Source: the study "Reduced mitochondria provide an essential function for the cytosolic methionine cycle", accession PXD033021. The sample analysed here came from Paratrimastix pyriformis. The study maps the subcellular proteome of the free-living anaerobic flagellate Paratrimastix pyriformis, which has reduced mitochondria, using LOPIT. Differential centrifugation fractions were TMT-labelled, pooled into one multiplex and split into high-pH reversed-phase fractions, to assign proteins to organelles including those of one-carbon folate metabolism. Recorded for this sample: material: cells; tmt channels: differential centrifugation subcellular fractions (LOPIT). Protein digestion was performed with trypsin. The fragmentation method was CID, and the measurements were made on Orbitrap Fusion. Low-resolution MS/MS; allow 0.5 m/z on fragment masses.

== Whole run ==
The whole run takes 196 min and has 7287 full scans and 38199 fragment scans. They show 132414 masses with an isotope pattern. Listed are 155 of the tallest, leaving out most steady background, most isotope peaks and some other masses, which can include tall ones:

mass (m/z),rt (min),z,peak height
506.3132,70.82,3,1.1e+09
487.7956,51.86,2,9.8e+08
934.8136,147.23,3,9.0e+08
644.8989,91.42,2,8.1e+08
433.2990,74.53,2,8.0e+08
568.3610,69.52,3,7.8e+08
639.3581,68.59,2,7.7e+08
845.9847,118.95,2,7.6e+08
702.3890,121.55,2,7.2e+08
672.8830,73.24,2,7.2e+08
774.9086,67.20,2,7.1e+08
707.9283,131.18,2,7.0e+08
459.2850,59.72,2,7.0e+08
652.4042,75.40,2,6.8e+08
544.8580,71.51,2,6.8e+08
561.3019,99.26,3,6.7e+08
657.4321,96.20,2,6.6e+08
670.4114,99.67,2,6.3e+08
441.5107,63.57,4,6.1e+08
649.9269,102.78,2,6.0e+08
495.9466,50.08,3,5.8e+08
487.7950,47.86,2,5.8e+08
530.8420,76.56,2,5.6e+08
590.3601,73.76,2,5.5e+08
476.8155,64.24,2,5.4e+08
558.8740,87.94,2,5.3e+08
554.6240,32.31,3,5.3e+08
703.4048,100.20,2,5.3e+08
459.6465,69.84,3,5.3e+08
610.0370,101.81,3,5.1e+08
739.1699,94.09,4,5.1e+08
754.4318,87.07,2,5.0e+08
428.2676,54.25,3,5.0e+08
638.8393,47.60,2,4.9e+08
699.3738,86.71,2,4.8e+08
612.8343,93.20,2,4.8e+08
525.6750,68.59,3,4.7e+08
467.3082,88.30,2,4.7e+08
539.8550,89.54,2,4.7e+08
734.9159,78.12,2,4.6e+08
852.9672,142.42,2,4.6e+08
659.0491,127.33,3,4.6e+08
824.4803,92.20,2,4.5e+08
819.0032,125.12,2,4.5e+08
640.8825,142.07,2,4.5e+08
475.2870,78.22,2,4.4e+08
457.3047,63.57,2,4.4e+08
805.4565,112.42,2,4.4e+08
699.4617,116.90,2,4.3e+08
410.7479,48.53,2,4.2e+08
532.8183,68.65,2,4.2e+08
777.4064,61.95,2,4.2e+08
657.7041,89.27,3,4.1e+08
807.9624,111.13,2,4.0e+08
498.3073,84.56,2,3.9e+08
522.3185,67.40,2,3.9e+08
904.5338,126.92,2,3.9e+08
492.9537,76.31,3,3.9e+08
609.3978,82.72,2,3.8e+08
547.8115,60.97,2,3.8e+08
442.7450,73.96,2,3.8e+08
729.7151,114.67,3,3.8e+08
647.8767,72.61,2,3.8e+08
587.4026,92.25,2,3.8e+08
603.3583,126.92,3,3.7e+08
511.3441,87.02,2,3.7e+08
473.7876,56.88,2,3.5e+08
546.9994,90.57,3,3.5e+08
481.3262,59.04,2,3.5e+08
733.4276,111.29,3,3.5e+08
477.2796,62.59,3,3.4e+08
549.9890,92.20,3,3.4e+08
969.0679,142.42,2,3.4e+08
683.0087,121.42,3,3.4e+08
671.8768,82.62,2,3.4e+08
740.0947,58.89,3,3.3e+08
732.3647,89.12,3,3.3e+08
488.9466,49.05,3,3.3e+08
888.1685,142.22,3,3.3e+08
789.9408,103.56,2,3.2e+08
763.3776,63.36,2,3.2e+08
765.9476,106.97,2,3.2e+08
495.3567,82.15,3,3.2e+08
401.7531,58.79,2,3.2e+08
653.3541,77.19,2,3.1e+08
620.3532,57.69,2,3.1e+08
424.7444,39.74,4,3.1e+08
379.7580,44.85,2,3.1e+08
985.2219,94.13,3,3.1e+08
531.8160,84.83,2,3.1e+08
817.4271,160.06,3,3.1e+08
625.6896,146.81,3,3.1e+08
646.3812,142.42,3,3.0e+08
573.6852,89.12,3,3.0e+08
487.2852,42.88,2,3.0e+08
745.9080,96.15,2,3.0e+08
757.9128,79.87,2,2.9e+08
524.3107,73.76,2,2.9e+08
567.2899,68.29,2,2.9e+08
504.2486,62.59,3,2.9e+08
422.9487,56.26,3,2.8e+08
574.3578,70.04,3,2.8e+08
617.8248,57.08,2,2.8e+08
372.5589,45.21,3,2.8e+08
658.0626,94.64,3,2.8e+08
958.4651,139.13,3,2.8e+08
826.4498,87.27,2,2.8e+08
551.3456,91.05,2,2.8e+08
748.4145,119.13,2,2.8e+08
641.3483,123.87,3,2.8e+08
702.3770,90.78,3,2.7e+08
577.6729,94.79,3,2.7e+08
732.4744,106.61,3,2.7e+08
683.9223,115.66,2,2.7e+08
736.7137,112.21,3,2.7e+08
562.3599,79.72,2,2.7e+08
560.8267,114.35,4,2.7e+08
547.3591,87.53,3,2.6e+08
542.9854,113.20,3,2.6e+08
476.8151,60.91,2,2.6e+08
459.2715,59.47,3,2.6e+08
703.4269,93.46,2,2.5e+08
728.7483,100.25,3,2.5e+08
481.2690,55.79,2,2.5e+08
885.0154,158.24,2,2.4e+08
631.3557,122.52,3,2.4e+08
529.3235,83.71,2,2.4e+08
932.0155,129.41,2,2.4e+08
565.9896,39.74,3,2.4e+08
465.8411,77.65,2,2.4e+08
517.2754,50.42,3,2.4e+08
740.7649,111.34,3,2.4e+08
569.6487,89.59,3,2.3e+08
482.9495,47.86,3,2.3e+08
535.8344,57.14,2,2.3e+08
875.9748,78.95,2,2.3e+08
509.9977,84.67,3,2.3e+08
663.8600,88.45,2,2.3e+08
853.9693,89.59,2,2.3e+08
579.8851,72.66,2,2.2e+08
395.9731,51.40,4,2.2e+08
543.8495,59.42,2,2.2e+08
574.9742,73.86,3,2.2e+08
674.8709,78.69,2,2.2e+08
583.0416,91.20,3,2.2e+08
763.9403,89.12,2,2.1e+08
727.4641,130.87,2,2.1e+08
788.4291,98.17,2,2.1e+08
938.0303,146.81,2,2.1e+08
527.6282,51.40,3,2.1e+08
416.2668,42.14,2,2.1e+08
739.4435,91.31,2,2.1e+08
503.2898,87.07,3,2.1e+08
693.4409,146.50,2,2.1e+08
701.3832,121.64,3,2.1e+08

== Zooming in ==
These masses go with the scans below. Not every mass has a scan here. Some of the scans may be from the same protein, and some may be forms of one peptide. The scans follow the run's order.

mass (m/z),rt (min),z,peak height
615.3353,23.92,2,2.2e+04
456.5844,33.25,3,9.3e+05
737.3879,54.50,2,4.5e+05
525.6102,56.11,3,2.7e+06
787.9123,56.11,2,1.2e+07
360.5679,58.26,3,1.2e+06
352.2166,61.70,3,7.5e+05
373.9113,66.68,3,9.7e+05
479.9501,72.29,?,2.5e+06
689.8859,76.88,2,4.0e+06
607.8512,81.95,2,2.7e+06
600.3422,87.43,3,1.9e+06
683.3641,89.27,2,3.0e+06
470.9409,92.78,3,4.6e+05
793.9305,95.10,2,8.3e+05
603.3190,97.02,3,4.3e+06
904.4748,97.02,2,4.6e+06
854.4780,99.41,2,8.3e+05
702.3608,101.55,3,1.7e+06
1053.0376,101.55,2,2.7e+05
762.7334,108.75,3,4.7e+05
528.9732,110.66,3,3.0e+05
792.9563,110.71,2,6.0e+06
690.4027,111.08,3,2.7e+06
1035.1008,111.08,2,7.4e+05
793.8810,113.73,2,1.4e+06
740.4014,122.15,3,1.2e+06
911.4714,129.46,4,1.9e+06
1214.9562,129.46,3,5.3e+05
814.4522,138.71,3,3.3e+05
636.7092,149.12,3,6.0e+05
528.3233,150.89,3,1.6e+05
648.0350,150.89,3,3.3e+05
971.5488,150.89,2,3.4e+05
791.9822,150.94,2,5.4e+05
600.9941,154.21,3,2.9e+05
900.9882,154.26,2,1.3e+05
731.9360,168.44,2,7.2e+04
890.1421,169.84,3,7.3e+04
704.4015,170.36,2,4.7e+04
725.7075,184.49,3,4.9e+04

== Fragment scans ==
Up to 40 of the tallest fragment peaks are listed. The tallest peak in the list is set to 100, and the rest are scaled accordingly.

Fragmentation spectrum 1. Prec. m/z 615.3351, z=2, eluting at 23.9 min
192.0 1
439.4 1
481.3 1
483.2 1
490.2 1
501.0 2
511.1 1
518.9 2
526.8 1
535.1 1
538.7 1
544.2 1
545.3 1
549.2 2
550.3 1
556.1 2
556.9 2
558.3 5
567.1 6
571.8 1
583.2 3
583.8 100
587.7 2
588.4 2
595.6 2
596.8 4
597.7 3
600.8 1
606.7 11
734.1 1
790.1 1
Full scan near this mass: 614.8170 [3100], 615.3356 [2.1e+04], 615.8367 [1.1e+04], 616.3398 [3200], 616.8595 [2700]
Ions assigned: no assignments
Peptide: none found

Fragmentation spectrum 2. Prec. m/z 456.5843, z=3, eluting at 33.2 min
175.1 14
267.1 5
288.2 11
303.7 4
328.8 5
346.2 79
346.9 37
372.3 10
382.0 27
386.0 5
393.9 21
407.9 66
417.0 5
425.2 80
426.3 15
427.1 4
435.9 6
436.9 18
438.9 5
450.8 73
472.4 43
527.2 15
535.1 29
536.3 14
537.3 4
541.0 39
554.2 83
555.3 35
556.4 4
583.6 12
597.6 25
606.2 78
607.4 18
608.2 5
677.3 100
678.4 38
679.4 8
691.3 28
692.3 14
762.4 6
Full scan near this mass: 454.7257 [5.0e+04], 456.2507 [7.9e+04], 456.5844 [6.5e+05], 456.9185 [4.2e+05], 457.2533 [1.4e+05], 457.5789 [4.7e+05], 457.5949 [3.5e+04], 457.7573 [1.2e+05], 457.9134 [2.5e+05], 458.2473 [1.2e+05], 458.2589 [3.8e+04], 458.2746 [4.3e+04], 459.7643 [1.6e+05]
Ions assigned:
- y(1), 175.1
- y(2), 288.2
- y(3), 425.2
- y(4), 554.2
- y(5), 691.3
- y(5) 2+, 346.2
- y(6), 762.4
- y(6) 2+, 382.0
- y(7) 2+, 417.0
- b(2), 372.3
- b(3), 535.1
- b(4), 606.2
- b(5), 677.3
- b(6) 2+, 407.9
- b(7) 2+, 472.4
- b(8) 2+, 541.0
- b(9) 2+, 597.6
- prec-H2O 3+, 450.8
- y(3) 13C, 426.3
- y(4) 13C, 555.3
- b(4) 13C, 607.4
- b(5) 13C, 678.4
- y(5) 13C, 692.3
Peptide: [+229.1629]-AAYAAHEHLR, probability 99%
Protein: Neuroblastoma-amplified sequence (PAPYR_3688, A0ABQ8UM75)

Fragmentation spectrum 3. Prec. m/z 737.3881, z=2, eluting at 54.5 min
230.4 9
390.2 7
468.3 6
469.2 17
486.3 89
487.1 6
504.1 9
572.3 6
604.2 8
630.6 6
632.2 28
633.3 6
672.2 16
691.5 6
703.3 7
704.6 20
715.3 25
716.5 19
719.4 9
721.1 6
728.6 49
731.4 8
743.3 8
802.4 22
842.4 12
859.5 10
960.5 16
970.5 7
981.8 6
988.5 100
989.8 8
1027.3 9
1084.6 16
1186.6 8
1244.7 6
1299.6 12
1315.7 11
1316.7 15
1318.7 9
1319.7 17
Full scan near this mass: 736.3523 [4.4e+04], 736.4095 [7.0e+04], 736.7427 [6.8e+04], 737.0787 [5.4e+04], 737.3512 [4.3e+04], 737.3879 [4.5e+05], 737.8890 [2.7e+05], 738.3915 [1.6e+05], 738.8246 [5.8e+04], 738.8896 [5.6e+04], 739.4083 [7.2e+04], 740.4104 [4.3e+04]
Ions assigned:
- y(4), 486.3
- y(6), 672.2
- y(7), 743.3
- y(8), 842.4
- y(10), 1084.6
- b(1), 390.2
- b(2), 504.1
- b(3), 632.2
- b(4), 731.4
- b(5), 802.4
- b(6), 859.5
- b(7), 988.5
- b(9), 1186.6
- b(10), 1299.6
- y(4)-H2O, 468.3
- y(4)-NH3, 469.2
- a(3), 604.2
- a(4), 703.3
- a(7), 960.5
- prec-H2O 2+, 728.6
- b(3) 13C, 633.3
Peptide: [+229.1629]-C[+57.0215]NQVAGEPTIR, probability 99%
Protein: Autophagy-related protein 27 (PAPYR_4120, A0ABQ8UKJ7)

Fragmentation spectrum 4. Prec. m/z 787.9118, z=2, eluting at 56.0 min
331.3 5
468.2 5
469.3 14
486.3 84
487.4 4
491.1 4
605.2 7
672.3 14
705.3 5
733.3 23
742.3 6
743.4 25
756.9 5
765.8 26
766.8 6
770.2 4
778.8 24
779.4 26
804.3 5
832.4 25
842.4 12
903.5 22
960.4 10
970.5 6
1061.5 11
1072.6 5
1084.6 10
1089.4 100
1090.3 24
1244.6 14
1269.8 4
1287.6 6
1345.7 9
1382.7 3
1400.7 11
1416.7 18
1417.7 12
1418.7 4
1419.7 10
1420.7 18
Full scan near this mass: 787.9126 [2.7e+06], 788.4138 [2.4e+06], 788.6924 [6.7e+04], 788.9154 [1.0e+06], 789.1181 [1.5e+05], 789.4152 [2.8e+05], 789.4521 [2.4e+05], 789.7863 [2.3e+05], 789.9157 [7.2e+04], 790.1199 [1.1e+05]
Relative to scan 3, the neutral mass is about 101.05 Da heavier. Shared peaks include that scan's y(4), y(6), y(7), y(8) and y(10). Moved by the same mass: scan 3's b(1) to 491.1 (b(2) here), b(2) to 605.2 (b(3) here), b(3) to 733.3 (b(4) here), b(4) to 832.4 (b(5) here), b(5) to 903.5 (b(6) here).
Ions assigned:
- y(4), 486.3
- y(6), 672.3
- y(7), 743.4
- y(8), 842.4
- y(9), 970.5
- y(10), 1084.6
- y(11), 1244.6
- b(1), 331.3
- b(2), 491.1
- b(3), 605.2
- b(4), 733.3
- b(5), 832.4
- b(6), 903.5
- b(7), 960.4
- b(8), 1089.4
- b(10), 1287.6
- b(11), 1400.7
- y(4)-H2O, 468.2
- y(4)-NH3, 469.3
- b(11)-H2O, 1382.7
- a(4), 705.3
- a(5), 804.3
- a(8), 1061.5
- prec-H2O 2+, 778.8
- y(4) 13C, 487.4
- b(8) 13C, 1090.3
Peptide: [+229.1629]-TC[+57.0215]NQVAGEPTIR, probability 99%
Protein: Autophagy-related protein 27 (PAPYR_4120, A0ABQ8UKJ7)

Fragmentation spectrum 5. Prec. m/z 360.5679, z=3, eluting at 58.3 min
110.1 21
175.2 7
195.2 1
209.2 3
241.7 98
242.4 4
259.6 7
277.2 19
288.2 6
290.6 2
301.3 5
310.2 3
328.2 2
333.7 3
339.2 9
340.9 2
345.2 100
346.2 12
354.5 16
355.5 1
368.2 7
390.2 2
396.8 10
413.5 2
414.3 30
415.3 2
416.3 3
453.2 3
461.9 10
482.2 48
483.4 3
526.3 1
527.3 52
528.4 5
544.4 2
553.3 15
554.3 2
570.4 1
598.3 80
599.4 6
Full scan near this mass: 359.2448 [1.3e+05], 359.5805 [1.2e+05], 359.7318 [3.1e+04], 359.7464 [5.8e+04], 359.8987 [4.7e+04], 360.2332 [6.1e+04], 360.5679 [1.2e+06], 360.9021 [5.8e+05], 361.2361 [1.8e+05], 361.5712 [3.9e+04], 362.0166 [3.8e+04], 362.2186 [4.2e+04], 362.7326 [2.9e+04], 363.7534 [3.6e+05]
Ions assigned:
- y(1), 175.2
- y(2), 288.2
- y(3), 345.2
- y(4), 482.2
- y(4) 2+, 241.7
- y(5), 553.3
- y(5) 2+, 277.2
- y(6) 2+, 333.7
- y(7) 2+, 390.2
- b(1), 301.3
- b(2), 414.3
- b(3), 527.3
- b(4), 598.3
- b(5) 2+, 368.2
- b(6) 2+, 396.8
- b(7) 2+, 453.2
- H immonium, 110.1
- b(2) 13C, 415.3
- y(4) 13C, 483.4
- b(3) 13C, 528.4
- y(5) 13C, 554.3
- b(4) 13C, 599.4
Peptide: [+229.1629]-ALLAHGLR, probability 99%
Protein: Neuroblastoma-amplified sequence (PAPYR_3688, A0ABQ8UM75)

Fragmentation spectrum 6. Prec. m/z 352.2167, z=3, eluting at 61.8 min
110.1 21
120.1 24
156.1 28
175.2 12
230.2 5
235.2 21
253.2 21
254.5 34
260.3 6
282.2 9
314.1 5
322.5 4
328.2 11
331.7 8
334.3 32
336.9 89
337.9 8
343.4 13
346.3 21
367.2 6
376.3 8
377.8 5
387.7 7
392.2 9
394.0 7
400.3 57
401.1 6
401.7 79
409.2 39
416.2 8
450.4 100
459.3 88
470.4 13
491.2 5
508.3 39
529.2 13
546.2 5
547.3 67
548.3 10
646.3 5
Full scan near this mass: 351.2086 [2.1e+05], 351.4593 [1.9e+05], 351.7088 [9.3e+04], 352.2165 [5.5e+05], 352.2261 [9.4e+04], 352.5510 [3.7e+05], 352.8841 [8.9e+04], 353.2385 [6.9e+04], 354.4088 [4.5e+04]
Ions assigned:
- y(1), 156.1
- y(2), 253.2
- y(3), 409.2
- y(4), 508.3
- y(4) 2+, 254.5
- y(5) 2+, 328.2
- b(1), 343.4
- b(2), 400.3
- b(3), 547.3
- b(4), 646.3
- b(5) 2+, 401.7
- b(6) 2+, 450.4
- y(2)-H2O, 235.2
- y(3)-NH3, 392.2
- y(4)-NH3, 491.2
- b(3)-H2O, 529.2
- prec-H2O 3+, 346.3
- H immonium, 110.1
- F immonium, 120.1
- b(2) 13C, 401.1
- b(3) 13C, 548.3
Peptide: [+229.1629]-LGFVRPH, probability 99%
Protein: Neuroblastoma-amplified sequence (PAPYR_3688, A0ABQ8UM75)

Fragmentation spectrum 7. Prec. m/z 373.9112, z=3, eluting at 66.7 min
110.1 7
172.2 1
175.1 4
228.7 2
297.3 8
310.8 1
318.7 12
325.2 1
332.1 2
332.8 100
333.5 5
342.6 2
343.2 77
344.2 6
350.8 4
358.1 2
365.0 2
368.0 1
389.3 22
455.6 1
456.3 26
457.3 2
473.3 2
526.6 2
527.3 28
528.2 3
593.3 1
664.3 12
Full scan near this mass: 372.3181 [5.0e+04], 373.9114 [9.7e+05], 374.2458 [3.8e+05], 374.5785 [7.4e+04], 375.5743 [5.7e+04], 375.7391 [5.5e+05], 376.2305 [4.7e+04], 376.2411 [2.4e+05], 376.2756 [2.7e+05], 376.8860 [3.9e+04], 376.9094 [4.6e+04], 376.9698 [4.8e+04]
Ions assigned:
- y(1), 175.1
- y(5), 593.3
- y(5) 2+, 297.3
- b(3), 527.3
- b(7) 2+, 473.3
- y(6) 2+ or b(4) 2+, 332.8
- b(1) or y(3), 343.2
- y(7) 2+ or b(5) 2+, 389.3
- y(4) or b(2), 456.3
- y(6) or b(4), 664.3
- H immonium, 110.1
- b(3) 13C, 528.2
Peptide: [+229.1629]-ILAHLPAR, probability 99%
Protein: Neuroblastoma-amplified sequence (PAPYR_3688, A0ABQ8UM75)

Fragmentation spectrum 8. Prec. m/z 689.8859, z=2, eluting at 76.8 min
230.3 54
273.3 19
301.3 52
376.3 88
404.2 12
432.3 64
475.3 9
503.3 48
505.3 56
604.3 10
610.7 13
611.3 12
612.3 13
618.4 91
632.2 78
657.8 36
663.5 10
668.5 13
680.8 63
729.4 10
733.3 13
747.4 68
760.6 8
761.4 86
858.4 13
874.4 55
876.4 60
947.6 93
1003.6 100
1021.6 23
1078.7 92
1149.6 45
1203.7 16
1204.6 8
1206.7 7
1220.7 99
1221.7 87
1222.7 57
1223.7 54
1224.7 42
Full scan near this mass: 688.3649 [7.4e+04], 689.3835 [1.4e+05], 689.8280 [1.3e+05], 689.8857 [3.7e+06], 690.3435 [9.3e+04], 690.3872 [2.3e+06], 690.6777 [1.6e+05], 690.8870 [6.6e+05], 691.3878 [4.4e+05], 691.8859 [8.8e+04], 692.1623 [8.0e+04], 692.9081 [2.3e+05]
Ions assigned:
- y(1), 376.3
- y(2), 505.3
- y(3), 618.4
- y(4), 747.4
- y(5), 876.4
- y(6), 947.6
- y(7), 1078.7
- b(1), 301.3
- b(2), 432.3
- b(3), 503.3
- b(4), 632.2
- b(5), 761.4
- b(6), 874.4
- b(7), 1003.6
- y(4)-H2O, 729.4
- y(5)-H2O, 858.4
- a(1), 273.3
- a(2), 404.2
- a(3), 475.3
- a(4), 604.3
- prec-H2O 2+, 680.8
Peptide: [+229.1629]-AMAEELEK[+229.1629], probability 99%
Protein: C2 domain-containing protein (PAPYR_7348, A0ABQ8UD42)

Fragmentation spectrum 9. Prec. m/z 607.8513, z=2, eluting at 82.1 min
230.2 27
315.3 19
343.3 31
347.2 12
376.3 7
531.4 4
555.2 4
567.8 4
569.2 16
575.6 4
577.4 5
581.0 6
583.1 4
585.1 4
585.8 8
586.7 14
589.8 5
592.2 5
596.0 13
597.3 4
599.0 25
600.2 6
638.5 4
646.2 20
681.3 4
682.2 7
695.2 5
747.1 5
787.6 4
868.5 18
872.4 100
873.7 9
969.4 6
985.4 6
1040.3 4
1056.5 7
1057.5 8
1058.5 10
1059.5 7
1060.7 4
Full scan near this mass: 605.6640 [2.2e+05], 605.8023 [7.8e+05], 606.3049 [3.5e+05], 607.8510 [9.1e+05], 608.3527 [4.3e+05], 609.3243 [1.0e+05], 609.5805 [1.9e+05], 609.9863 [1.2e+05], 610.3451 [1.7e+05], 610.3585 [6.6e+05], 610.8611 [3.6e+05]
Ions assigned:
- y(3), 347.2
- y(6), 646.2
- y(8), 872.4
- b(1), 343.3
- b(3), 569.2
- b(4), 682.2
- b(6), 868.5
- b(7), 969.4
- b(8), 1040.3
- a(1), 315.3
- prec-H2O 2+, 599.0
Peptide: [+229.1629]-LPELGETAR, probability 99%
Protein: Charged multivesicular body protein 3 (PAPYR_1902, A0ABQ8UUL9)

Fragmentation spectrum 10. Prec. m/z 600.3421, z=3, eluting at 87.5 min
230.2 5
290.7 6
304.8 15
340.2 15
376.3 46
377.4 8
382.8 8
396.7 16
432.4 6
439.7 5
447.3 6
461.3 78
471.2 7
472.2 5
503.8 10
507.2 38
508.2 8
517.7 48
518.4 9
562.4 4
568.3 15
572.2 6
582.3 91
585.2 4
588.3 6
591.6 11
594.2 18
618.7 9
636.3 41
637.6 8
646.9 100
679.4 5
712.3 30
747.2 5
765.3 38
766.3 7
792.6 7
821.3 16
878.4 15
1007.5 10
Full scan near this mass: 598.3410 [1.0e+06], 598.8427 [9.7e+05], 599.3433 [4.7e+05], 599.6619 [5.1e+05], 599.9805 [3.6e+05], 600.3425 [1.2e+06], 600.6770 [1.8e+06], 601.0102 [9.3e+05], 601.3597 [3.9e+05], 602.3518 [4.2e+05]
Ions assigned:
- y(1), 376.3
- y(2), 507.2
- y(3), 636.3
- y(4), 765.3
- y(5), 878.4
- y(5) 2+, 439.7
- y(6), 1007.5
- b(2), 471.2
- b(3) 2+, 304.8
- b(4), 679.4
- b(4) 2+, 340.2
- b(5), 792.6
- b(5) 2+, 396.7
- b(6) 2+, 461.3
- b(7) 2+, 517.7
- b(8) 2+, 582.3
- b(9) 2+, 646.9
- b(10) 2+, 712.3
- y(4)-H2O, 747.2
- prec-H2O 3+, 594.2
- y(1) 13C, 377.4
- y(2) 13C, 508.2
- y(4) 13C, 766.3
Peptide: [+229.1629]-QIHAIELEEMK[+229.1629], probability 99%
Protein: Charged multivesicular body protein 3 (PAPYR_1902, A0ABQ8UUL9)

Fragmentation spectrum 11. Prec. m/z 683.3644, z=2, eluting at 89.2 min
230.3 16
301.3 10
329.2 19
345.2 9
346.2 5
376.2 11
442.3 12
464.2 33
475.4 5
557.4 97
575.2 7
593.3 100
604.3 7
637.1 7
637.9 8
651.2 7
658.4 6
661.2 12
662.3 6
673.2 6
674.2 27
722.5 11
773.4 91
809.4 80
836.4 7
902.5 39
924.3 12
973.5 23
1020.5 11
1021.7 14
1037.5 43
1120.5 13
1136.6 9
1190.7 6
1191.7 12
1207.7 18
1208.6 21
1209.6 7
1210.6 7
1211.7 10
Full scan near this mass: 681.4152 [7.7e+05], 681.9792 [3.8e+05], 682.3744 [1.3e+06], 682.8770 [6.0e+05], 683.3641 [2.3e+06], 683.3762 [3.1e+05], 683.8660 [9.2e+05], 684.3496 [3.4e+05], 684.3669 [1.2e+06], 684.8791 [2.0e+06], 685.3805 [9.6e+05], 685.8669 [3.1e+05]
Ions assigned:
- y(4), 464.2
- y(5), 593.3
- y(7), 809.4
- y(8), 924.3
- y(9), 1037.5
- b(1), 329.2
- b(2), 442.3
- b(3), 557.4
- b(4), 658.4
- b(5), 773.4
- b(6), 902.5
- b(7), 973.5
- b(8), 1120.5
- b(9), 1191.7
- y(3)-NH3, 376.2
- y(5)-H2O, 575.2
- y(9)-NH3, 1020.5
- a(1), 301.3
- prec-H2O 2+, 674.2
Peptide: [+229.1629]-VLDTDEAFAR, probability 99%
Protein: Neuroblastoma-amplified sequence (PAPYR_3688, A0ABQ8UM75)

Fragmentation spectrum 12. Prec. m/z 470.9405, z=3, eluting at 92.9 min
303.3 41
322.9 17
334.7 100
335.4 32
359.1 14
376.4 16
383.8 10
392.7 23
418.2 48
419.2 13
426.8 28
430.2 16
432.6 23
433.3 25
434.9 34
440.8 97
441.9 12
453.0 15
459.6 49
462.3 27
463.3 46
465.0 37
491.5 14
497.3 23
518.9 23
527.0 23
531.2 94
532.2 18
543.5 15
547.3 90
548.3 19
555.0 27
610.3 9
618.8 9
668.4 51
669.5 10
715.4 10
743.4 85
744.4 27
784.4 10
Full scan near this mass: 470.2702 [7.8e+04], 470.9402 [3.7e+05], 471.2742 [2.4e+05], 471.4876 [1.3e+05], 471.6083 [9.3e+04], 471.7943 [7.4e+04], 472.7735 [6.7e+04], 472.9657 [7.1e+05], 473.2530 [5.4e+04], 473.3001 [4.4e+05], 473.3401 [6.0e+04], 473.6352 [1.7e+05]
Ions assigned:
- y(3), 303.3
- y(4), 418.2
- y(5), 531.2
- y(6), 668.4
- y(6) 2+, 334.7
- y(8) 2+, 432.6
- b(3), 547.3
- b(5), 743.4
- b(6) 2+, 440.8
- b(7) 2+, 497.3
- b(8) 2+, 555.0
- b(10) 2+, 618.8
- prec-H2O 3+, 465.0
- y(4) 13C, 419.2
- y(5) 13C, 532.2
- b(3) 13C, 548.3
- y(6) 13C, 669.5
- b(5) 13C, 744.4
Peptide: [+229.1629]-FGIPVHLDGAR, probability 99%
Protein: Threonine aldolase (PAPYR_2515, A0ABQ8USL0)

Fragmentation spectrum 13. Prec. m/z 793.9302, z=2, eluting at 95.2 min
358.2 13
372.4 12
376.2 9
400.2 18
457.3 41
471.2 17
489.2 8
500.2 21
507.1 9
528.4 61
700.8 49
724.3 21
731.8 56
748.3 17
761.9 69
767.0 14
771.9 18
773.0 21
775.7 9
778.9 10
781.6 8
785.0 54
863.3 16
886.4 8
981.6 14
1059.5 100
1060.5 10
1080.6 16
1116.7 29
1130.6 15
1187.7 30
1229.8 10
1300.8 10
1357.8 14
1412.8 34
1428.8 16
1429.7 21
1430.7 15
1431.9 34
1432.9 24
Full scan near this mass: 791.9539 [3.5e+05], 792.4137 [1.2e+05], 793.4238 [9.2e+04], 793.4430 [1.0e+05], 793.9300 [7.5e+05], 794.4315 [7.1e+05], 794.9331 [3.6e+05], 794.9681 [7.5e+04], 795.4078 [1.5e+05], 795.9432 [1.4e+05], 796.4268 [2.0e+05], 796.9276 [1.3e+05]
Ions assigned:
- y(4), 507.1
- y(8), 863.3
- y(10), 1059.5
- y(11), 1130.6
- y(12), 1187.7
- y(13), 1300.8
- b(2), 400.2
- b(3), 457.3
- b(4), 528.4
- b(6), 724.3
- b(7), 781.6
- b(9), 981.6
- b(10), 1080.6
- b(13), 1412.8
- y(4)-H2O, 489.2
- a(2), 372.4
- prec-H2O 2+, 785.0
- y(10) 13C, 1060.5
Peptide: [+229.1629]-GLGAPVGSLVC[+57.0215]GDR, probability 99%
Protein: Threonine aldolase (PAPYR_2515, A0ABQ8USL0)

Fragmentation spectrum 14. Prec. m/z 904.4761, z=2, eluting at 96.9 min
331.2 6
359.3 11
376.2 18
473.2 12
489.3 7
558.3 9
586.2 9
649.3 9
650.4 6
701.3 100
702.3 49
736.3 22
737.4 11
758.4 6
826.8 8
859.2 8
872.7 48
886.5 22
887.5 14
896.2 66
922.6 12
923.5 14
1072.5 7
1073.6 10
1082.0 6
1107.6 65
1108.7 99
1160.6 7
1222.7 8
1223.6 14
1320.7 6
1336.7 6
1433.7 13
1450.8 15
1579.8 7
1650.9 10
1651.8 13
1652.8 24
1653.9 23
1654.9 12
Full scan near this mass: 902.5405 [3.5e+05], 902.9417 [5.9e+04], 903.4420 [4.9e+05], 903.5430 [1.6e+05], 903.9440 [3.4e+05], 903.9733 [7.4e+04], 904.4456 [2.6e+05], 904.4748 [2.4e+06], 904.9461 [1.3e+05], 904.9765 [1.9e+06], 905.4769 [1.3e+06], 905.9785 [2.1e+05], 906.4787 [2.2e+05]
Ions assigned:
- y(1), 376.2
- y(2), 489.3
- y(3), 649.3
- y(4), 736.3
- y(5), 922.6
- y(7), 1107.6
- y(8), 1222.7
- b(2), 473.2
- b(3), 586.2
- b(4), 701.3
- b(5), 758.4
- b(6), 886.5
- b(7), 1072.5
- a(1), 331.2
- a(3), 558.3
- b(1) or y(1)-NH3, 359.3
- b(4) 13C, 702.3
- y(4) 13C, 737.4
- b(6) 13C, 887.5
Peptide: [+229.1629]-ENLDGQWSC[+57.0215]LK[+229.1629], probability 99%
Protein: Protein transport protein SEC13 (PAPYR_3823, A0ABQ8ULM1)

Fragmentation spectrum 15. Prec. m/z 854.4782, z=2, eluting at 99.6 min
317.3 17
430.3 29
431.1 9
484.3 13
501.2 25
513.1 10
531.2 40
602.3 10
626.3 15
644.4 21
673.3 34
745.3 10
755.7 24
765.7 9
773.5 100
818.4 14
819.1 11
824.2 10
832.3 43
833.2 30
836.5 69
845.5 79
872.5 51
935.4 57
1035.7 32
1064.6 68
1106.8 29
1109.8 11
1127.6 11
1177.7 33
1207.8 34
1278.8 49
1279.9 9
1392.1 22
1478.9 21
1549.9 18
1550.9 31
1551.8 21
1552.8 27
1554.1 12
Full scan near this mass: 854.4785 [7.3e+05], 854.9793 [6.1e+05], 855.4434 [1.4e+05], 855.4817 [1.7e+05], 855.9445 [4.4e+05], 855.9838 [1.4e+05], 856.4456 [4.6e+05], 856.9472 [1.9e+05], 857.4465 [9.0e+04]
Ions assigned:
- y(5), 501.2
- y(6), 602.3
- y(7), 673.3
- y(8), 836.5
- y(9), 935.4
- y(10), 1064.6
- y(11), 1177.7
- y(12), 1278.8
- b(2), 430.3
- b(3), 531.2
- b(4), 644.4
- b(5), 773.5
- b(6), 872.5
- b(7), 1035.7
- b(8), 1106.8
- b(9), 1207.8
- y(5)-NH3, 484.3
- y(8)-H2O, 818.4
- b(4)-H2O, 626.3
- b(5)-H2O, 755.7
- y(3) or b(1), 317.3
- y(13) or b(11), 1392.1
- prec-H2O 2+, 845.5
- y(12) 13C, 1279.9
Peptide: [+229.1629]-SLTIEVYATPSAAR, probability 99%
Protein: C2 domain-containing protein (PAPYR_7348, A0ABQ8UD42)

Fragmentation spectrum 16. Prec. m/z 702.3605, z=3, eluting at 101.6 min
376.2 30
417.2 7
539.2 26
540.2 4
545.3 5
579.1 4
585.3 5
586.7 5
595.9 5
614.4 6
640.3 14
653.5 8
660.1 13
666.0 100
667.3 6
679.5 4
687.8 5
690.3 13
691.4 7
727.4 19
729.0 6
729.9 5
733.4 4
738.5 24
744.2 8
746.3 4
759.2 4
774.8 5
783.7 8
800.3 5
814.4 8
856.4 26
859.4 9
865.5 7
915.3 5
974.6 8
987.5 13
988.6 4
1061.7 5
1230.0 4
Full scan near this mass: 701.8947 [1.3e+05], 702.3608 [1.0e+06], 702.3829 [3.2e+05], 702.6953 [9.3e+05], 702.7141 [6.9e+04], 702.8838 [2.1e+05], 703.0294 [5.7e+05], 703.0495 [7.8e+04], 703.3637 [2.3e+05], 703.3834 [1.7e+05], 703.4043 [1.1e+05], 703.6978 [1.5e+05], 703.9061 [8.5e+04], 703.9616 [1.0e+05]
Ions assigned:
- y(1), 376.2
- y(2), 539.2
- y(3), 640.3
- y(4), 800.3
- y(5), 915.3
- y(10) 2+, 746.3
- y(12) 2+, 859.4
- b(4), 614.4
- b(5), 727.4
- b(6), 814.4
- b(7), 974.6
- b(9) 2+, 595.9
- b(10) 2+, 653.5
- b(11) 2+, 733.4
- b(13) 2+, 865.5
- b(9)-H2O 2+, 586.7
- b(12)-H2O 2+, 774.8
- b(13)-H2O 2+, 856.4
- y(2) 13C, 540.2
Peptide: [+229.1629]-TGLLLSC[+57.0215]SEDC[+57.0215]TYK[+229.1629], probability 99%
Protein: Intraflagellar transport protein 80 (PAPYR_3950, A0ABQ8UN38)

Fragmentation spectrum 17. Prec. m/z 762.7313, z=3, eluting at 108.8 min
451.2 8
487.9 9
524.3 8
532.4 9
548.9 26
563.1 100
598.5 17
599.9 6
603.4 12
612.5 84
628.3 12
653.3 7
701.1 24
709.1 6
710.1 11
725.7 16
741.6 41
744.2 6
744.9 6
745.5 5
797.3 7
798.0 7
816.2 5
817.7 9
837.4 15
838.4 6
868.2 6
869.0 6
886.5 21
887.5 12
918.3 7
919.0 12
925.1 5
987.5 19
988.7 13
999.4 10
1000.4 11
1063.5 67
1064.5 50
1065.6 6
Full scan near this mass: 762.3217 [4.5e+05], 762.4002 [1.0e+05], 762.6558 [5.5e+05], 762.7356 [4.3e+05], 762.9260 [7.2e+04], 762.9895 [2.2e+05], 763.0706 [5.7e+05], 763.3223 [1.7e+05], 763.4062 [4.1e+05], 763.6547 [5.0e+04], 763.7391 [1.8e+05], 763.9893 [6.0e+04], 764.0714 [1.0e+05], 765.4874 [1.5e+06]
Ions assigned:
- y(3), 451.2
- y(5), 653.3
- y(7), 837.4
- y(8) 2+, 487.9
- y(12) 2+, 701.1
- b(4), 744.2
- b(6), 886.5
- b(11) 2+, 725.7
- b(13) 2+, 817.7
- b(16) 2+, 1000.4
- y(7) 13C, 838.4
- b(6) 13C, 887.5
Peptide: [+229.1629]-AQWEAAPVTEHAISDYLR, probability 90%
Protein: Neuroblastoma-amplified sequence (PAPYR_3688, A0ABQ8UM75)

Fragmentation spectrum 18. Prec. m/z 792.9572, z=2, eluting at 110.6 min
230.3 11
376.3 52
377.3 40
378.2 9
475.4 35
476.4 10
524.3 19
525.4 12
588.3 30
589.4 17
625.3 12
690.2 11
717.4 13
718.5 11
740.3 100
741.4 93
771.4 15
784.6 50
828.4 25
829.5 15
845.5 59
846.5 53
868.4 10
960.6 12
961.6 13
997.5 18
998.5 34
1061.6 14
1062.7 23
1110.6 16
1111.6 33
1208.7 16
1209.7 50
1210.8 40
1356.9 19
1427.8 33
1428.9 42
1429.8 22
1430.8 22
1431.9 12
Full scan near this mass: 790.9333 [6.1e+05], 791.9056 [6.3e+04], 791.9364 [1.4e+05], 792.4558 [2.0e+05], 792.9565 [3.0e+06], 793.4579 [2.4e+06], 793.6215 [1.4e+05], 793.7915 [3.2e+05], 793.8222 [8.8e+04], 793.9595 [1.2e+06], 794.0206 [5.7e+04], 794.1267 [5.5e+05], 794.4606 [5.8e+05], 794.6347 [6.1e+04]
Ions assigned:
- y(1), 376.3
- y(2), 475.4
- y(3), 588.3
- y(4), 717.4
- y(5), 845.5
- y(6), 960.6
- y(7), 1061.6
- y(8), 1208.7
- b(2), 524.3
- b(3), 625.3
- b(4), 740.3
- b(5), 868.4
- b(6), 997.5
- b(7), 1110.6
- b(8), 1209.7
- y(5)-NH3, 828.4
- y(2) 13C, 476.4
- y(5)-NH3 13C, 829.5
- b(8) 13C, 1210.8
Peptide: [+229.1629]-FFTDQEIVK[+229.1629], probability 99%
Protein: C2 domain-containing protein (PAPYR_7348, A0ABQ8UD42)

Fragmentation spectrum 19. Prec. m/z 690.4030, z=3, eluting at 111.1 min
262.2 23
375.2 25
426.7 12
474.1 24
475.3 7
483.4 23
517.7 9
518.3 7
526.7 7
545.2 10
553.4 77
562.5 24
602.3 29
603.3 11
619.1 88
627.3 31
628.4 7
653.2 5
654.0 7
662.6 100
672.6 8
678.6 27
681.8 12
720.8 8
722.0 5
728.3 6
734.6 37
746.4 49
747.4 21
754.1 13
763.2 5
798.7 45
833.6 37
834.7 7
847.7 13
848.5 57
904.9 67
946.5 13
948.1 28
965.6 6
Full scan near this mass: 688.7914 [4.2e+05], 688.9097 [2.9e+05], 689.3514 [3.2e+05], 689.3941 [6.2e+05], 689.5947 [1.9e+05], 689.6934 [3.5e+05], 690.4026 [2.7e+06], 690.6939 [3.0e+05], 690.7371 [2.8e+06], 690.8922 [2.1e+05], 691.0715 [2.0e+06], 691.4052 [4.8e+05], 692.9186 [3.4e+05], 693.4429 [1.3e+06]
Ions assigned:
- y(2), 262.2
- y(3), 375.2
- y(5), 545.2
- y(6), 602.3
- y(8), 746.4
- y(9), 833.6
- y(10), 946.5
- b(4), 627.3
- b(6) 2+, 426.7
- b(7), 965.6
- b(7) 2+, 483.4
- b(9) 2+, 562.5
- b(10) 2+, 619.1
- b(11) 2+, 662.6
- b(13) 2+, 734.6
- b(14) 2+, 763.2
- b(15) 2+, 798.7
- b(16) 2+, 848.5
- b(17) 2+, 904.9
- b(18) 2+, 948.1
- y(8)-H2O, 728.3
- b(12)-H2O 2+, 681.8
- b(14)-H2O 2+, 754.1
- y(10) 2+ or y(4), 474.1
- y(6) 13C, 603.3
- b(4) 13C, 628.4
- y(8) 13C, 747.4
- y(9) 13C, 834.7
Peptide: [+229.1629]-VVAQPQLSALSGSGAVLSR, probability 99%
Protein: Intraflagellar transport protein 80 (PAPYR_3950, A0ABQ8UN38)

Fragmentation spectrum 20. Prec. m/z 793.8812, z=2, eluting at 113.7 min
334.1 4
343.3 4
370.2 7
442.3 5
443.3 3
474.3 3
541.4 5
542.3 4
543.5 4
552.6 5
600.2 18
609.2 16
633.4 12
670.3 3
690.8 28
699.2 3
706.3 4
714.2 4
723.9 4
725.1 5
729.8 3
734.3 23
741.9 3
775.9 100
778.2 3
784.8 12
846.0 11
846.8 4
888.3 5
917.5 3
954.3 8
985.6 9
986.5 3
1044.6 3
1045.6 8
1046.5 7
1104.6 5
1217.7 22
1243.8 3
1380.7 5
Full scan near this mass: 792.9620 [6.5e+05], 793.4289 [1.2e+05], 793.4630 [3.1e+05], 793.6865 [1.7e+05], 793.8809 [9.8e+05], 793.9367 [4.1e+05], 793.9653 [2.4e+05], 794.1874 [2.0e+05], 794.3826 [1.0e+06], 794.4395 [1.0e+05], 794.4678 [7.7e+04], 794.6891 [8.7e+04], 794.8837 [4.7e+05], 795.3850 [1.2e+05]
Ions assigned:
- y(3), 370.2
- y(6), 699.2
- b(8), 1104.6
- b(9), 1217.7
- b(10), 1380.7
- b(7)-H2O, 985.6
- a(3), 474.3
- prec-H2O 2+, 784.8
Peptide: [+229.1629]-NTGEAWDTIYST, probability 90%
Protein: Autophagy-related protein 27 (PAPYR_4120, A0ABQ8UKJ7)

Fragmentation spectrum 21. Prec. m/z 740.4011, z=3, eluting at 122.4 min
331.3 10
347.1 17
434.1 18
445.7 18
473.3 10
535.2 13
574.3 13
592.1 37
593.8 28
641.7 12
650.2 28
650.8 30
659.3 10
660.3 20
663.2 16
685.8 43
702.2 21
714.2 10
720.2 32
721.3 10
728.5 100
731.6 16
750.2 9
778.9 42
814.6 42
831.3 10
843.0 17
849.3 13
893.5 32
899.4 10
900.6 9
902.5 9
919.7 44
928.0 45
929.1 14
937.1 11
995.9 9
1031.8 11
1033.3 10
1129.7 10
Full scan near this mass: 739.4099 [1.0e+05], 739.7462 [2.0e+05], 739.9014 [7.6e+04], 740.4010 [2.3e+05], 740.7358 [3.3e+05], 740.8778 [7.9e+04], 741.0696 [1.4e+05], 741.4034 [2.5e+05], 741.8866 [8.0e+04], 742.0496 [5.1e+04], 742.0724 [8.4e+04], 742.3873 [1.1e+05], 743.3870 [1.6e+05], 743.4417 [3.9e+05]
Ions assigned:
- y(3), 347.1
- y(4), 434.1
- y(5), 535.2
- y(6), 592.1
- y(7), 663.2
- y(8), 720.2
- y(9), 849.3
- b(9), 1129.7
- b(12) 2+, 685.8
- b(14) 2+, 778.9
- b(15) 2+, 814.6
- b(16) 2+, 843.0
- b(17) 2+, 893.5
- b(18) 2+, 937.1
- y(6)-H2O, 574.3
- y(9)-H2O, 831.3
- b(18)-H2O 2+, 928.0
- y(14) 2+ or b(11) 2+, 650.8
- y(8) 13C, 721.3
Peptide: [+229.1629]-LAFTGEAPLGLAEGAGTSTAR, probability 99%
Protein: Separase (PAPYR_1249, A0ABQ8UWF0)

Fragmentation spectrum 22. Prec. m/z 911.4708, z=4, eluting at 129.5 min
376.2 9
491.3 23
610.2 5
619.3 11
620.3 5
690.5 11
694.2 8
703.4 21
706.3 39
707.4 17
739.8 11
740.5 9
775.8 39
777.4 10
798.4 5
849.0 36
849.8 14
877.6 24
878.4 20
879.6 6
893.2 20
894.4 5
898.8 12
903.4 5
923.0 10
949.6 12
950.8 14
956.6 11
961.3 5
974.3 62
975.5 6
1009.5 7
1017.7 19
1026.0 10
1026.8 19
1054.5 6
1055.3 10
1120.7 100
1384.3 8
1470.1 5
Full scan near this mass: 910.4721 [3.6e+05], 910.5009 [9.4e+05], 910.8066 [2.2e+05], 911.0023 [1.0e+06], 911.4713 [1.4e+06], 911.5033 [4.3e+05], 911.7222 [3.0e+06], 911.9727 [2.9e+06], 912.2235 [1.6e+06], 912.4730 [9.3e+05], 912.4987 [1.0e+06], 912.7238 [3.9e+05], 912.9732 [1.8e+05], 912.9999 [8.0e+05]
Ions assigned:
- y(1), 376.2
- y(2), 491.3
- y(3), 619.3
- y(4), 706.3
- y(5), 777.4
- y(6), 878.4
- y(7), 949.6
- y(18) 2+, 974.3
- b(10) 2+, 690.5
- b(11) 2+, 739.8
- b(12) 2+, 775.8
- b(13) 2+, 849.0
- b(14) 2+, 877.6
- b(17) 2+, 1026.0
- b(18) 2+, 1054.5
- y(3) 13C, 620.3
- y(4) 13C, 707.4
- y(6) 13C, 879.6
Peptide: [+229.1629]-LAEHQGWVNDVAFGPSIGMPGSTLATASQDK[+229.1629], probability 99%
Protein: Protein transport protein SEC13 (PAPYR_3823, A0ABQ8ULM1)

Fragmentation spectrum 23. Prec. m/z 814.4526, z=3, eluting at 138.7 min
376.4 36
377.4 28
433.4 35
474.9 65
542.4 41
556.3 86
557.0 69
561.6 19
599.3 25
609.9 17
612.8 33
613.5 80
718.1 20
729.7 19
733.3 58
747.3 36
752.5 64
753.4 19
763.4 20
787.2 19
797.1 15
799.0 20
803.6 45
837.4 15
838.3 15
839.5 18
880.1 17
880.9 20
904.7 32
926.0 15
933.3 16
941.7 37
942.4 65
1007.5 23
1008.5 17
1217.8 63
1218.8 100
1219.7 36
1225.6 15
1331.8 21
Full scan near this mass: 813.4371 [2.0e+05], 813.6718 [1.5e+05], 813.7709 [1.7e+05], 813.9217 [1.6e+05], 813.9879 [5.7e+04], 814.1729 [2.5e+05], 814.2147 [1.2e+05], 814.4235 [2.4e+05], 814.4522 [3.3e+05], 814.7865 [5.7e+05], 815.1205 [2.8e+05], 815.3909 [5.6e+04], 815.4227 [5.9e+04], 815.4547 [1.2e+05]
Ions assigned:
- y(7), 837.4
- y(9), 1007.5
- y(11), 1217.8
- y(14) 2+, 797.1
- b(6), 752.5
- b(8) 2+, 474.9
- b(9) 2+, 556.3
- b(10) 2+, 612.8
- b(12) 2+, 718.1
- b(6) 13C, 753.4
- y(9) 13C, 1008.5
Peptide: [+229.1629]-AAAGHDPVYLPLGLYLGLSER, probability 90%
Protein: Neuroblastoma-amplified sequence (PAPYR_3688, A0ABQ8UM75)

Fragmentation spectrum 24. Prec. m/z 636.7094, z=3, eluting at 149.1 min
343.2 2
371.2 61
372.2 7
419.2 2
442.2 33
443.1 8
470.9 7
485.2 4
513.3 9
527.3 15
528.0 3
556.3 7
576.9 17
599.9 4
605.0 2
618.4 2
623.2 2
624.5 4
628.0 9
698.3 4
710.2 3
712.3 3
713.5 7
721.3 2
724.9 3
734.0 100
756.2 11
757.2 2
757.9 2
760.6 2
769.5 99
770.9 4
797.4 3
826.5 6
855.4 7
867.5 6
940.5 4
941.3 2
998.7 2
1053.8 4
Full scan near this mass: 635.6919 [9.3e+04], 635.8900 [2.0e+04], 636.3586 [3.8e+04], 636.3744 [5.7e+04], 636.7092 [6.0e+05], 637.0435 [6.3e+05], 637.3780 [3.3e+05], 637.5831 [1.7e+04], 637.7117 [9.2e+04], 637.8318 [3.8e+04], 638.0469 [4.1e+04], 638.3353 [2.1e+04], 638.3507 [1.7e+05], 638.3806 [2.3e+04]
Ions assigned:
- y(3), 371.2
- y(4), 442.2
- y(5), 513.3
- y(7), 756.2
- y(8), 855.4
- y(14) 2+, 712.3
- b(3), 485.2
- b(5), 713.5
- b(6), 826.5
- b(8), 940.5
- b(8) 2+, 470.9
- b(9) 2+, 527.3
- b(10) 2+, 576.9
- b(12) 2+, 698.3
- b(13) 2+, 734.0
- b(14) 2+, 769.5
- b(16) 2+, 867.5
- y(8)-H2O 2+, 419.2
- b(13)-H2O 2+, 724.9
- b(14)-H2O 2+, 760.6
- y(3) 13C, 372.2
- y(4) 13C, 443.1
- y(7) 13C, 757.2
- b(8) 13C, 941.3
Peptide: [+229.1629]-ALAEVIGGIVDQAAPVR, probability 99%
Protein: Charged multivesicular body protein 3 (PAPYR_1902, A0ABQ8UUL9)

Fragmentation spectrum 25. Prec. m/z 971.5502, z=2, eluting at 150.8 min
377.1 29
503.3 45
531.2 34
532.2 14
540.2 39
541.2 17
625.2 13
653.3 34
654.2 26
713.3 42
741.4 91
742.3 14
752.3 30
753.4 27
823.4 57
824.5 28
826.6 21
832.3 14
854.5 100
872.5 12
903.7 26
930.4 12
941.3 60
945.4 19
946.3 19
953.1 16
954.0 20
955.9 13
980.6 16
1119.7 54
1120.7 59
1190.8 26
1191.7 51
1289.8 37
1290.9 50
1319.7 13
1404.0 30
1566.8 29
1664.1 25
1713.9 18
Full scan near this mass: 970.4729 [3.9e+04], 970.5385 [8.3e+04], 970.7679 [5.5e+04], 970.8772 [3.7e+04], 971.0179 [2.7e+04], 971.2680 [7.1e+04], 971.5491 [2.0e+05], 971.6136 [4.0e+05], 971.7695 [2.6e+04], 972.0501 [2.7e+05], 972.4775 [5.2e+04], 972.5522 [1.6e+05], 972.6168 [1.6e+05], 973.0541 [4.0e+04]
Ions assigned:
- y(9), 1119.7
- y(10), 1190.8
- y(11), 1289.8
- b(1), 377.1
- b(2), 540.2
- b(3), 653.3
- b(4), 752.3
- b(5), 823.4
- a(3), 625.2
- b(2) 13C, 541.2
- b(5) 13C, 824.5
Peptide: [+229.1629]-FYIVAPLTEEIVYR, probability 90%
Protein: intramembrane prenyl-peptidase Rce1 (PAPYR_3890, A0ABQ8UR61)

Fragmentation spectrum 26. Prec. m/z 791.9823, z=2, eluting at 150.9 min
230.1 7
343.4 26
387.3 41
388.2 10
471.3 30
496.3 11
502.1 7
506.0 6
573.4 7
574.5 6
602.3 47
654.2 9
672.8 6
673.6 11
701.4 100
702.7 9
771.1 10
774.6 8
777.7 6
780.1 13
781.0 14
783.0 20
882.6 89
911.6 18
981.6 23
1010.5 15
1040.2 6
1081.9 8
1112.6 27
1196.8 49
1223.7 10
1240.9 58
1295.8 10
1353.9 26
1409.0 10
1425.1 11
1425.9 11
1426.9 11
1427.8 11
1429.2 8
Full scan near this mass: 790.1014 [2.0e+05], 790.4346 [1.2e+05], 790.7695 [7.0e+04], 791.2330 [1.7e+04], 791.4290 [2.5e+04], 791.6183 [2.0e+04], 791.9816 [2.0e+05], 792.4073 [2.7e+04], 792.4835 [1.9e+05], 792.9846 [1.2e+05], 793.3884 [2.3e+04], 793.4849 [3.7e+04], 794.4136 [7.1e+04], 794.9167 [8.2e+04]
Ions assigned:
- y(3), 387.3
- y(4), 502.1
- y(5), 573.4
- y(8), 882.6
- y(9), 981.6
- y(10), 1112.6
- y(11), 1240.9
- b(1), 343.4
- b(2), 471.3
- b(3), 602.3
- b(4), 701.4
- b(6), 911.6
- b(7), 1010.5
- b(8), 1081.9
- b(9), 1196.8
- b(10), 1295.8
- b(11), 1409.0
- y(11)-NH3, 1223.7
- a(4), 673.6
- prec-H2O 2+, 783.0
- y(3) 13C, 388.2
Peptide: [+229.1629]-LQMVPLVADVLR, probability 99%
Protein: Dynein regulatory complex subunit 3 (PAPYR_6008, A0ABQ8UGE3)

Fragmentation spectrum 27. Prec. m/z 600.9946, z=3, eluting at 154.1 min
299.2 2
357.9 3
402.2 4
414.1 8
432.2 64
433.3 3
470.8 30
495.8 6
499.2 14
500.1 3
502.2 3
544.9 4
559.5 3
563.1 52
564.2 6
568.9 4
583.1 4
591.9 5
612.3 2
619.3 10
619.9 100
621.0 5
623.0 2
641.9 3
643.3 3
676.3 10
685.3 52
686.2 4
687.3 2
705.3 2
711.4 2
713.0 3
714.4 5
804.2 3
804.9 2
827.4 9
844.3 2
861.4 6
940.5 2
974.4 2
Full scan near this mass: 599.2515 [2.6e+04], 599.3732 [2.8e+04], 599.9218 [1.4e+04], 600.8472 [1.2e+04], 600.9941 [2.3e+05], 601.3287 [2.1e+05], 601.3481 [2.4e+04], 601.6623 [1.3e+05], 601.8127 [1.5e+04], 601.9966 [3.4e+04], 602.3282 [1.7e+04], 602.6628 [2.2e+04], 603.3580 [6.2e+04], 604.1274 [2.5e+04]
Ions assigned:
- y(3), 432.2
- y(4), 563.1
- y(5), 676.3
- y(7), 861.4
- y(8), 974.4
- b(2), 402.2
- b(4), 643.3
- b(5), 714.4
- b(6), 827.4
- b(7), 940.5
- b(7) 2+, 470.8
- b(8) 2+, 499.2
- b(10) 2+, 619.9
- b(11) 2+, 685.3
- y(3) 13C, 433.3
- y(4) 13C, 564.2
Peptide: [+229.1629]-GDLQALLGQLMPC[+57.0215]R, probability 99%
Protein: Neuroblastoma-amplified sequence (PAPYR_3688, A0ABQ8UM75)

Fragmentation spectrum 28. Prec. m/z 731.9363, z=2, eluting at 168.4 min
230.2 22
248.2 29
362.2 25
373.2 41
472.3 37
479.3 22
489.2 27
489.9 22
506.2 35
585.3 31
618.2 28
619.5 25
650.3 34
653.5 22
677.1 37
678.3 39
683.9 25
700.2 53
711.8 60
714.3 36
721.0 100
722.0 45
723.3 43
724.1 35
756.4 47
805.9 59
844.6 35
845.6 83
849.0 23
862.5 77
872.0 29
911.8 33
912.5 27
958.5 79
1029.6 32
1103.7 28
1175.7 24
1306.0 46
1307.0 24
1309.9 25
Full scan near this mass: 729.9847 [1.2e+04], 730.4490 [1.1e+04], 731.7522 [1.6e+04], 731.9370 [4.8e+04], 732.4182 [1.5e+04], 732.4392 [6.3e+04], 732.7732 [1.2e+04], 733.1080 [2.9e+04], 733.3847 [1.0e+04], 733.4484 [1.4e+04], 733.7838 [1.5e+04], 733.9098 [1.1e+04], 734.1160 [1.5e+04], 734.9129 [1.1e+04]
Ions assigned:
- y(4), 506.2
- y(5), 619.5
- y(7), 845.6
- b(2), 489.2
- b(3), 618.2
- b(5), 844.6
- b(8), 1175.7
- b(2)-NH3, 472.3
- b(4)-NH3, 714.3
- prec-H2O 2+, 723.3
Peptide: [+229.1629]-MQELLLAFLR, probability 70%
Protein: intramembrane prenyl-peptidase Rce1 (PAPYR_3890, A0ABQ8UR61), if the peptide is right

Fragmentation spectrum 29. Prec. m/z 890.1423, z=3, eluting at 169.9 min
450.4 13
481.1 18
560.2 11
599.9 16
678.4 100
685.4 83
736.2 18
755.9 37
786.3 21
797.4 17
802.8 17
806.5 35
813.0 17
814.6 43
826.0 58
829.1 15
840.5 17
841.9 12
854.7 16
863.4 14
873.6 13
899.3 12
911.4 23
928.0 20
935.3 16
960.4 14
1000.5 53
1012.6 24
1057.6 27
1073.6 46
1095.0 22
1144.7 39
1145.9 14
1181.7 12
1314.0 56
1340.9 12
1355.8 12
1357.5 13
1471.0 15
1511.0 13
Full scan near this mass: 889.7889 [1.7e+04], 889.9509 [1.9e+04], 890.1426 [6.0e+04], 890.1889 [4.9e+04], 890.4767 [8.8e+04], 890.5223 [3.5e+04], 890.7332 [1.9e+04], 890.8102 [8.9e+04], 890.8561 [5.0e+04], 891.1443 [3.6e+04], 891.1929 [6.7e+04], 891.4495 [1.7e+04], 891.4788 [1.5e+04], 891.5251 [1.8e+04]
Ions assigned:
- y(13), 1355.8
- y(13) 2+, 678.4
- y(14) 2+, 736.2
- y(15) 2+, 829.1
- b(5), 786.3
- b(6), 899.3
- b(6) 2+, 450.4
- b(7), 1012.6
- b(14) 2+, 935.3
Peptide: [+229.1629]-SDPAWLLWDPPQAYLAQAAGLR, probability 80%
Protein: Separase (PAPYR_1249, A0ABQ8UWF0), if the peptide is right

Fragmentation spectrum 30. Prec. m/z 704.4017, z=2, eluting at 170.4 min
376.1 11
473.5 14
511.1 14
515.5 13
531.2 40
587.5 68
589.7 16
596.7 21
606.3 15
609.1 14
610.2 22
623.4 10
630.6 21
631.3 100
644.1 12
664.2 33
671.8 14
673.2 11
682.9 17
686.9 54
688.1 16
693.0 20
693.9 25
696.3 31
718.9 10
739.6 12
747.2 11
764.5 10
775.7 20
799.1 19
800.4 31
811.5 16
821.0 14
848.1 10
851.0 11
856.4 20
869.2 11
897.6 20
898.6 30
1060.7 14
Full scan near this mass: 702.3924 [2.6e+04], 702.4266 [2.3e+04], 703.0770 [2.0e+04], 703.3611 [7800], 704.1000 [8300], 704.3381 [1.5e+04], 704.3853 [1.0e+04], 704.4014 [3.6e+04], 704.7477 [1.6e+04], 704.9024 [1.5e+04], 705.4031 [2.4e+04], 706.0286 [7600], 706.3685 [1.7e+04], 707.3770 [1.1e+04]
Ions assigned: no assignments
Peptide: no confident match

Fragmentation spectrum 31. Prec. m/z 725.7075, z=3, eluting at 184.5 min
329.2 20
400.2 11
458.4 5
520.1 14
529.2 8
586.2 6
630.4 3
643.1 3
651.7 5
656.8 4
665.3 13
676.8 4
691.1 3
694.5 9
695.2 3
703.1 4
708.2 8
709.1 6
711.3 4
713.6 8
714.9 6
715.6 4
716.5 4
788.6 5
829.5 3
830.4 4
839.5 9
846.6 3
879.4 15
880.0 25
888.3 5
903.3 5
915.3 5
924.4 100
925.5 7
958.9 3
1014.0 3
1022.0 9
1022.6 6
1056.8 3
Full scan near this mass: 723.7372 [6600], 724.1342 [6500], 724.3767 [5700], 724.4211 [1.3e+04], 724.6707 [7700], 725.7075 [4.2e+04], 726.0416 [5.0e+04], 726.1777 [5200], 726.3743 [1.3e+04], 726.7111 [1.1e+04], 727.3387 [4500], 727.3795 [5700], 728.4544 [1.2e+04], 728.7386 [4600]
Ions assigned:
- y(3), 329.2
- y(4), 400.2
- y(6), 586.2
- b(5), 713.6
- b(8), 1056.8
- b(11) 2+, 665.3
- b(16) 2+, 924.4
- b(18) 2+, 1022.0
- y(8)-NH3, 829.5
- b(15)-H2O 2+, 879.4
Peptide: [+229.1629]-AGLIEETISDAMESVAPVN, probability 90%
Protein: Charged multivesicular body protein 3 (PAPYR_1902, A0ABQ8UUL9)

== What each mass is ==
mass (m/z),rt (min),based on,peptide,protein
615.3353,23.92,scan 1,unknown,-
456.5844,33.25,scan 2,[+229.1629]-AAYAAHEHLR,Neuroblastoma-amplified sequence (A0ABQ8UM75)
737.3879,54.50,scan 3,[+229.1629]-C[+57.0215]NQVAGEPTIR,Autophagy-related protein 27 (A0ABQ8UKJ7)
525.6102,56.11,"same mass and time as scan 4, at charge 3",[+229.1629]-TC[+57.0215]NQVAGEPTIR,Autophagy-related protein 27 (A0ABQ8UKJ7)
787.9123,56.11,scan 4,[+229.1629]-TC[+57.0215]NQVAGEPTIR,Autophagy-related protein 27 (A0ABQ8UKJ7)
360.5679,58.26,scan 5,[+229.1629]-ALLAHGLR,Neuroblastoma-amplified sequence (A0ABQ8UM75)
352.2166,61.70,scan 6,[+229.1629]-LGFVRPH,Neuroblastoma-amplified sequence (A0ABQ8UM75)
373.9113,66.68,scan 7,[+229.1629]-ILAHLPAR,Neuroblastoma-amplified sequence (A0ABQ8UM75)
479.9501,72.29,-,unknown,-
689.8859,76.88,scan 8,[+229.1629]-AMAEELEK[+229.1629],C2 domain-containing protein (A0ABQ8UD42)
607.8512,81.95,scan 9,[+229.1629]-LPELGETAR,Charged multivesicular body protein 3 (A0ABQ8UUL9)
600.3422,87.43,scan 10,[+229.1629]-QIHAIELEEMK[+229.1629],Charged multivesicular body protein 3 (A0ABQ8UUL9)
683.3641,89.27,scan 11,[+229.1629]-VLDTDEAFAR,Neuroblastoma-amplified sequence (A0ABQ8UM75)
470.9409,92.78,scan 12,[+229.1629]-FGIPVHLDGAR,Threonine aldolase (A0ABQ8USL0)
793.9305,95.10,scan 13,[+229.1629]-GLGAPVGSLVC[+57.0215]GDR,Threonine aldolase (A0ABQ8USL0)
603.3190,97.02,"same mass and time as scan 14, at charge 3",[+229.1629]-ENLDGQWSC[+57.0215]LK[+229.1629],Protein transport protein SEC13 (A0ABQ8ULM1)
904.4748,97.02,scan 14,[+229.1629]-ENLDGQWSC[+57.0215]LK[+229.1629],Protein transport protein SEC13 (A0ABQ8ULM1)
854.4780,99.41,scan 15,[+229.1629]-SLTIEVYATPSAAR,C2 domain-containing protein (A0ABQ8UD42)
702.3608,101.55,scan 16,[+229.1629]-TGLLLSC[+57.0215]SEDC[+57.0215]TYK[+229.1629],Intraflagellar transport protein 80 (A0ABQ8UN38)
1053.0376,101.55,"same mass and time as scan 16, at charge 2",[+229.1629]-TGLLLSC[+57.0215]SEDC[+57.0215]TYK[+229.1629],Intraflagellar transport protein 80 (A0ABQ8UN38)
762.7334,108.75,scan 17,[+229.1629]-AQWEAAPVTEHAISDYLR,Neuroblastoma-amplified sequence (A0ABQ8UM75)
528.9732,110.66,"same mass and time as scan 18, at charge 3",[+229.1629]-FFTDQEIVK[+229.1629],C2 domain-containing protein (A0ABQ8UD42)
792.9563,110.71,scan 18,[+229.1629]-FFTDQEIVK[+229.1629],C2 domain-containing protein (A0ABQ8UD42)
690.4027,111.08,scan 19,[+229.1629]-VVAQPQLSALSGSGAVLSR,Intraflagellar transport protein 80 (A0ABQ8UN38)
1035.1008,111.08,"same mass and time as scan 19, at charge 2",[+229.1629]-VVAQPQLSALSGSGAVLSR,Intraflagellar transport protein 80 (A0ABQ8UN38)
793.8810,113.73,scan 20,[+229.1629]-NTGEAWDTIYST,Autophagy-related protein 27 (A0ABQ8UKJ7)
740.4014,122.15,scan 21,[+229.1629]-LAFTGEAPLGLAEGAGTSTAR,Separase (A0ABQ8UWF0)
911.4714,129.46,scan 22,[+229.1629]-LAEHQGWVNDVAFGPSIGMPGSTLATASQDK[+229.1629],Protein transport protein SEC13 (A0ABQ8ULM1)
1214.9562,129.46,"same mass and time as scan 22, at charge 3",[+229.1629]-LAEHQGWVNDVAFGPSIGMPGSTLATASQDK[+229.1629],Protein transport protein SEC13 (A0ABQ8ULM1)
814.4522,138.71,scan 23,[+229.1629]-AAAGHDPVYLPLGLYLGLSER,Neuroblastoma-amplified sequence (A0ABQ8UM75)
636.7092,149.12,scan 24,[+229.1629]-ALAEVIGGIVDQAAPVR,Charged multivesicular body protein 3 (A0ABQ8UUL9)
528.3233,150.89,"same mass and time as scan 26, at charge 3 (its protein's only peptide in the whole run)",[+229.1629]-LQMVPLVADVLR,Dynein regulatory complex subunit 3 (A0ABQ8UGE3) (rests on one peptide)
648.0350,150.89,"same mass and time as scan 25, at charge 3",[+229.1629]-FYIVAPLTEEIVYR,intramembrane prenyl-peptidase Rce1 (A0ABQ8UR61)
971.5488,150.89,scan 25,[+229.1629]-FYIVAPLTEEIVYR,intramembrane prenyl-peptidase Rce1 (A0ABQ8UR61)
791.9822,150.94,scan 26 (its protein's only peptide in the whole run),[+229.1629]-LQMVPLVADVLR,Dynein regulatory complex subunit 3 (A0ABQ8UGE3) (rests on one peptide)
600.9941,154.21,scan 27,[+229.1629]-GDLQALLGQLMPC[+57.0215]R,Neuroblastoma-amplified sequence (A0ABQ8UM75)
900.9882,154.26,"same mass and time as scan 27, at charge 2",[+229.1629]-GDLQALLGQLMPC[+57.0215]R,Neuroblastoma-amplified sequence (A0ABQ8UM75)
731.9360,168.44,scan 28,[+229.1629]-MQELLLAFLR (uncertain),"intramembrane prenyl-peptidase Rce1 (A0ABQ8UR61), if the peptide is right"
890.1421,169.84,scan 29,[+229.1629]-SDPAWLLWDPPQAYLAQAAGLR (uncertain),"Separase (A0ABQ8UWF0), if the peptide is right"
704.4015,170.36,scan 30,unknown,-
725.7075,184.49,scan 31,[+229.1629]-AGLIEETISDAMESVAPVN,Charged multivesicular body protein 3 (A0ABQ8UUL9)

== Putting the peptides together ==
- Scans 2, 5, 6, 7, 11, 17, 23 and 27: 8 peptides of Neuroblastoma-amplified sequence (PAPYR_3688, A0ABQ8UM75). These scans cover residues 965-982, 1007-1014, 1324-1333, 1436-1456, 1561-1570, 1791-1805 and 2405-2418 of its 3204 residues.
- Scans 3, 4 and 20: 3 peptides of Autophagy-related protein 27 (PAPYR_4120, A0ABQ8UKJ7). These scans cover residues 37-48 and 139-150 of its 250 residues.
- Scans 8, 15 and 18: 3 peptides of C2 domain-containing protein (PAPYR_7348, A0ABQ8UD42). These scans cover residues 177-184, 560-568 and 611-624 of its 815 residues.
- Scans 9, 10, 24 and 31: 4 peptides of Charged multivesicular body protein 3 (PAPYR_1902, A0ABQ8UUL9). These scans cover residues 37-47, 124-132, 141-159 and 170-186 of its 217 residues.
- Scans 12 and 13: 2 peptides of Threonine aldolase (PAPYR_2515, A0ABQ8USL0). These scans cover residues 498-508 and 537-550 of its 686 residues.
- Scans 14 and 22: 2 peptides of Protein transport protein SEC13 (PAPYR_3823, A0ABQ8ULM1). These scans cover residues 270-300 and 351-361 of its 368 residues.
- Scans 16 and 19: 2 peptides of Intraflagellar transport protein 80 (PAPYR_3950, A0ABQ8UN38). These scans cover residues 195-208 and 485-503 of its 871 residues.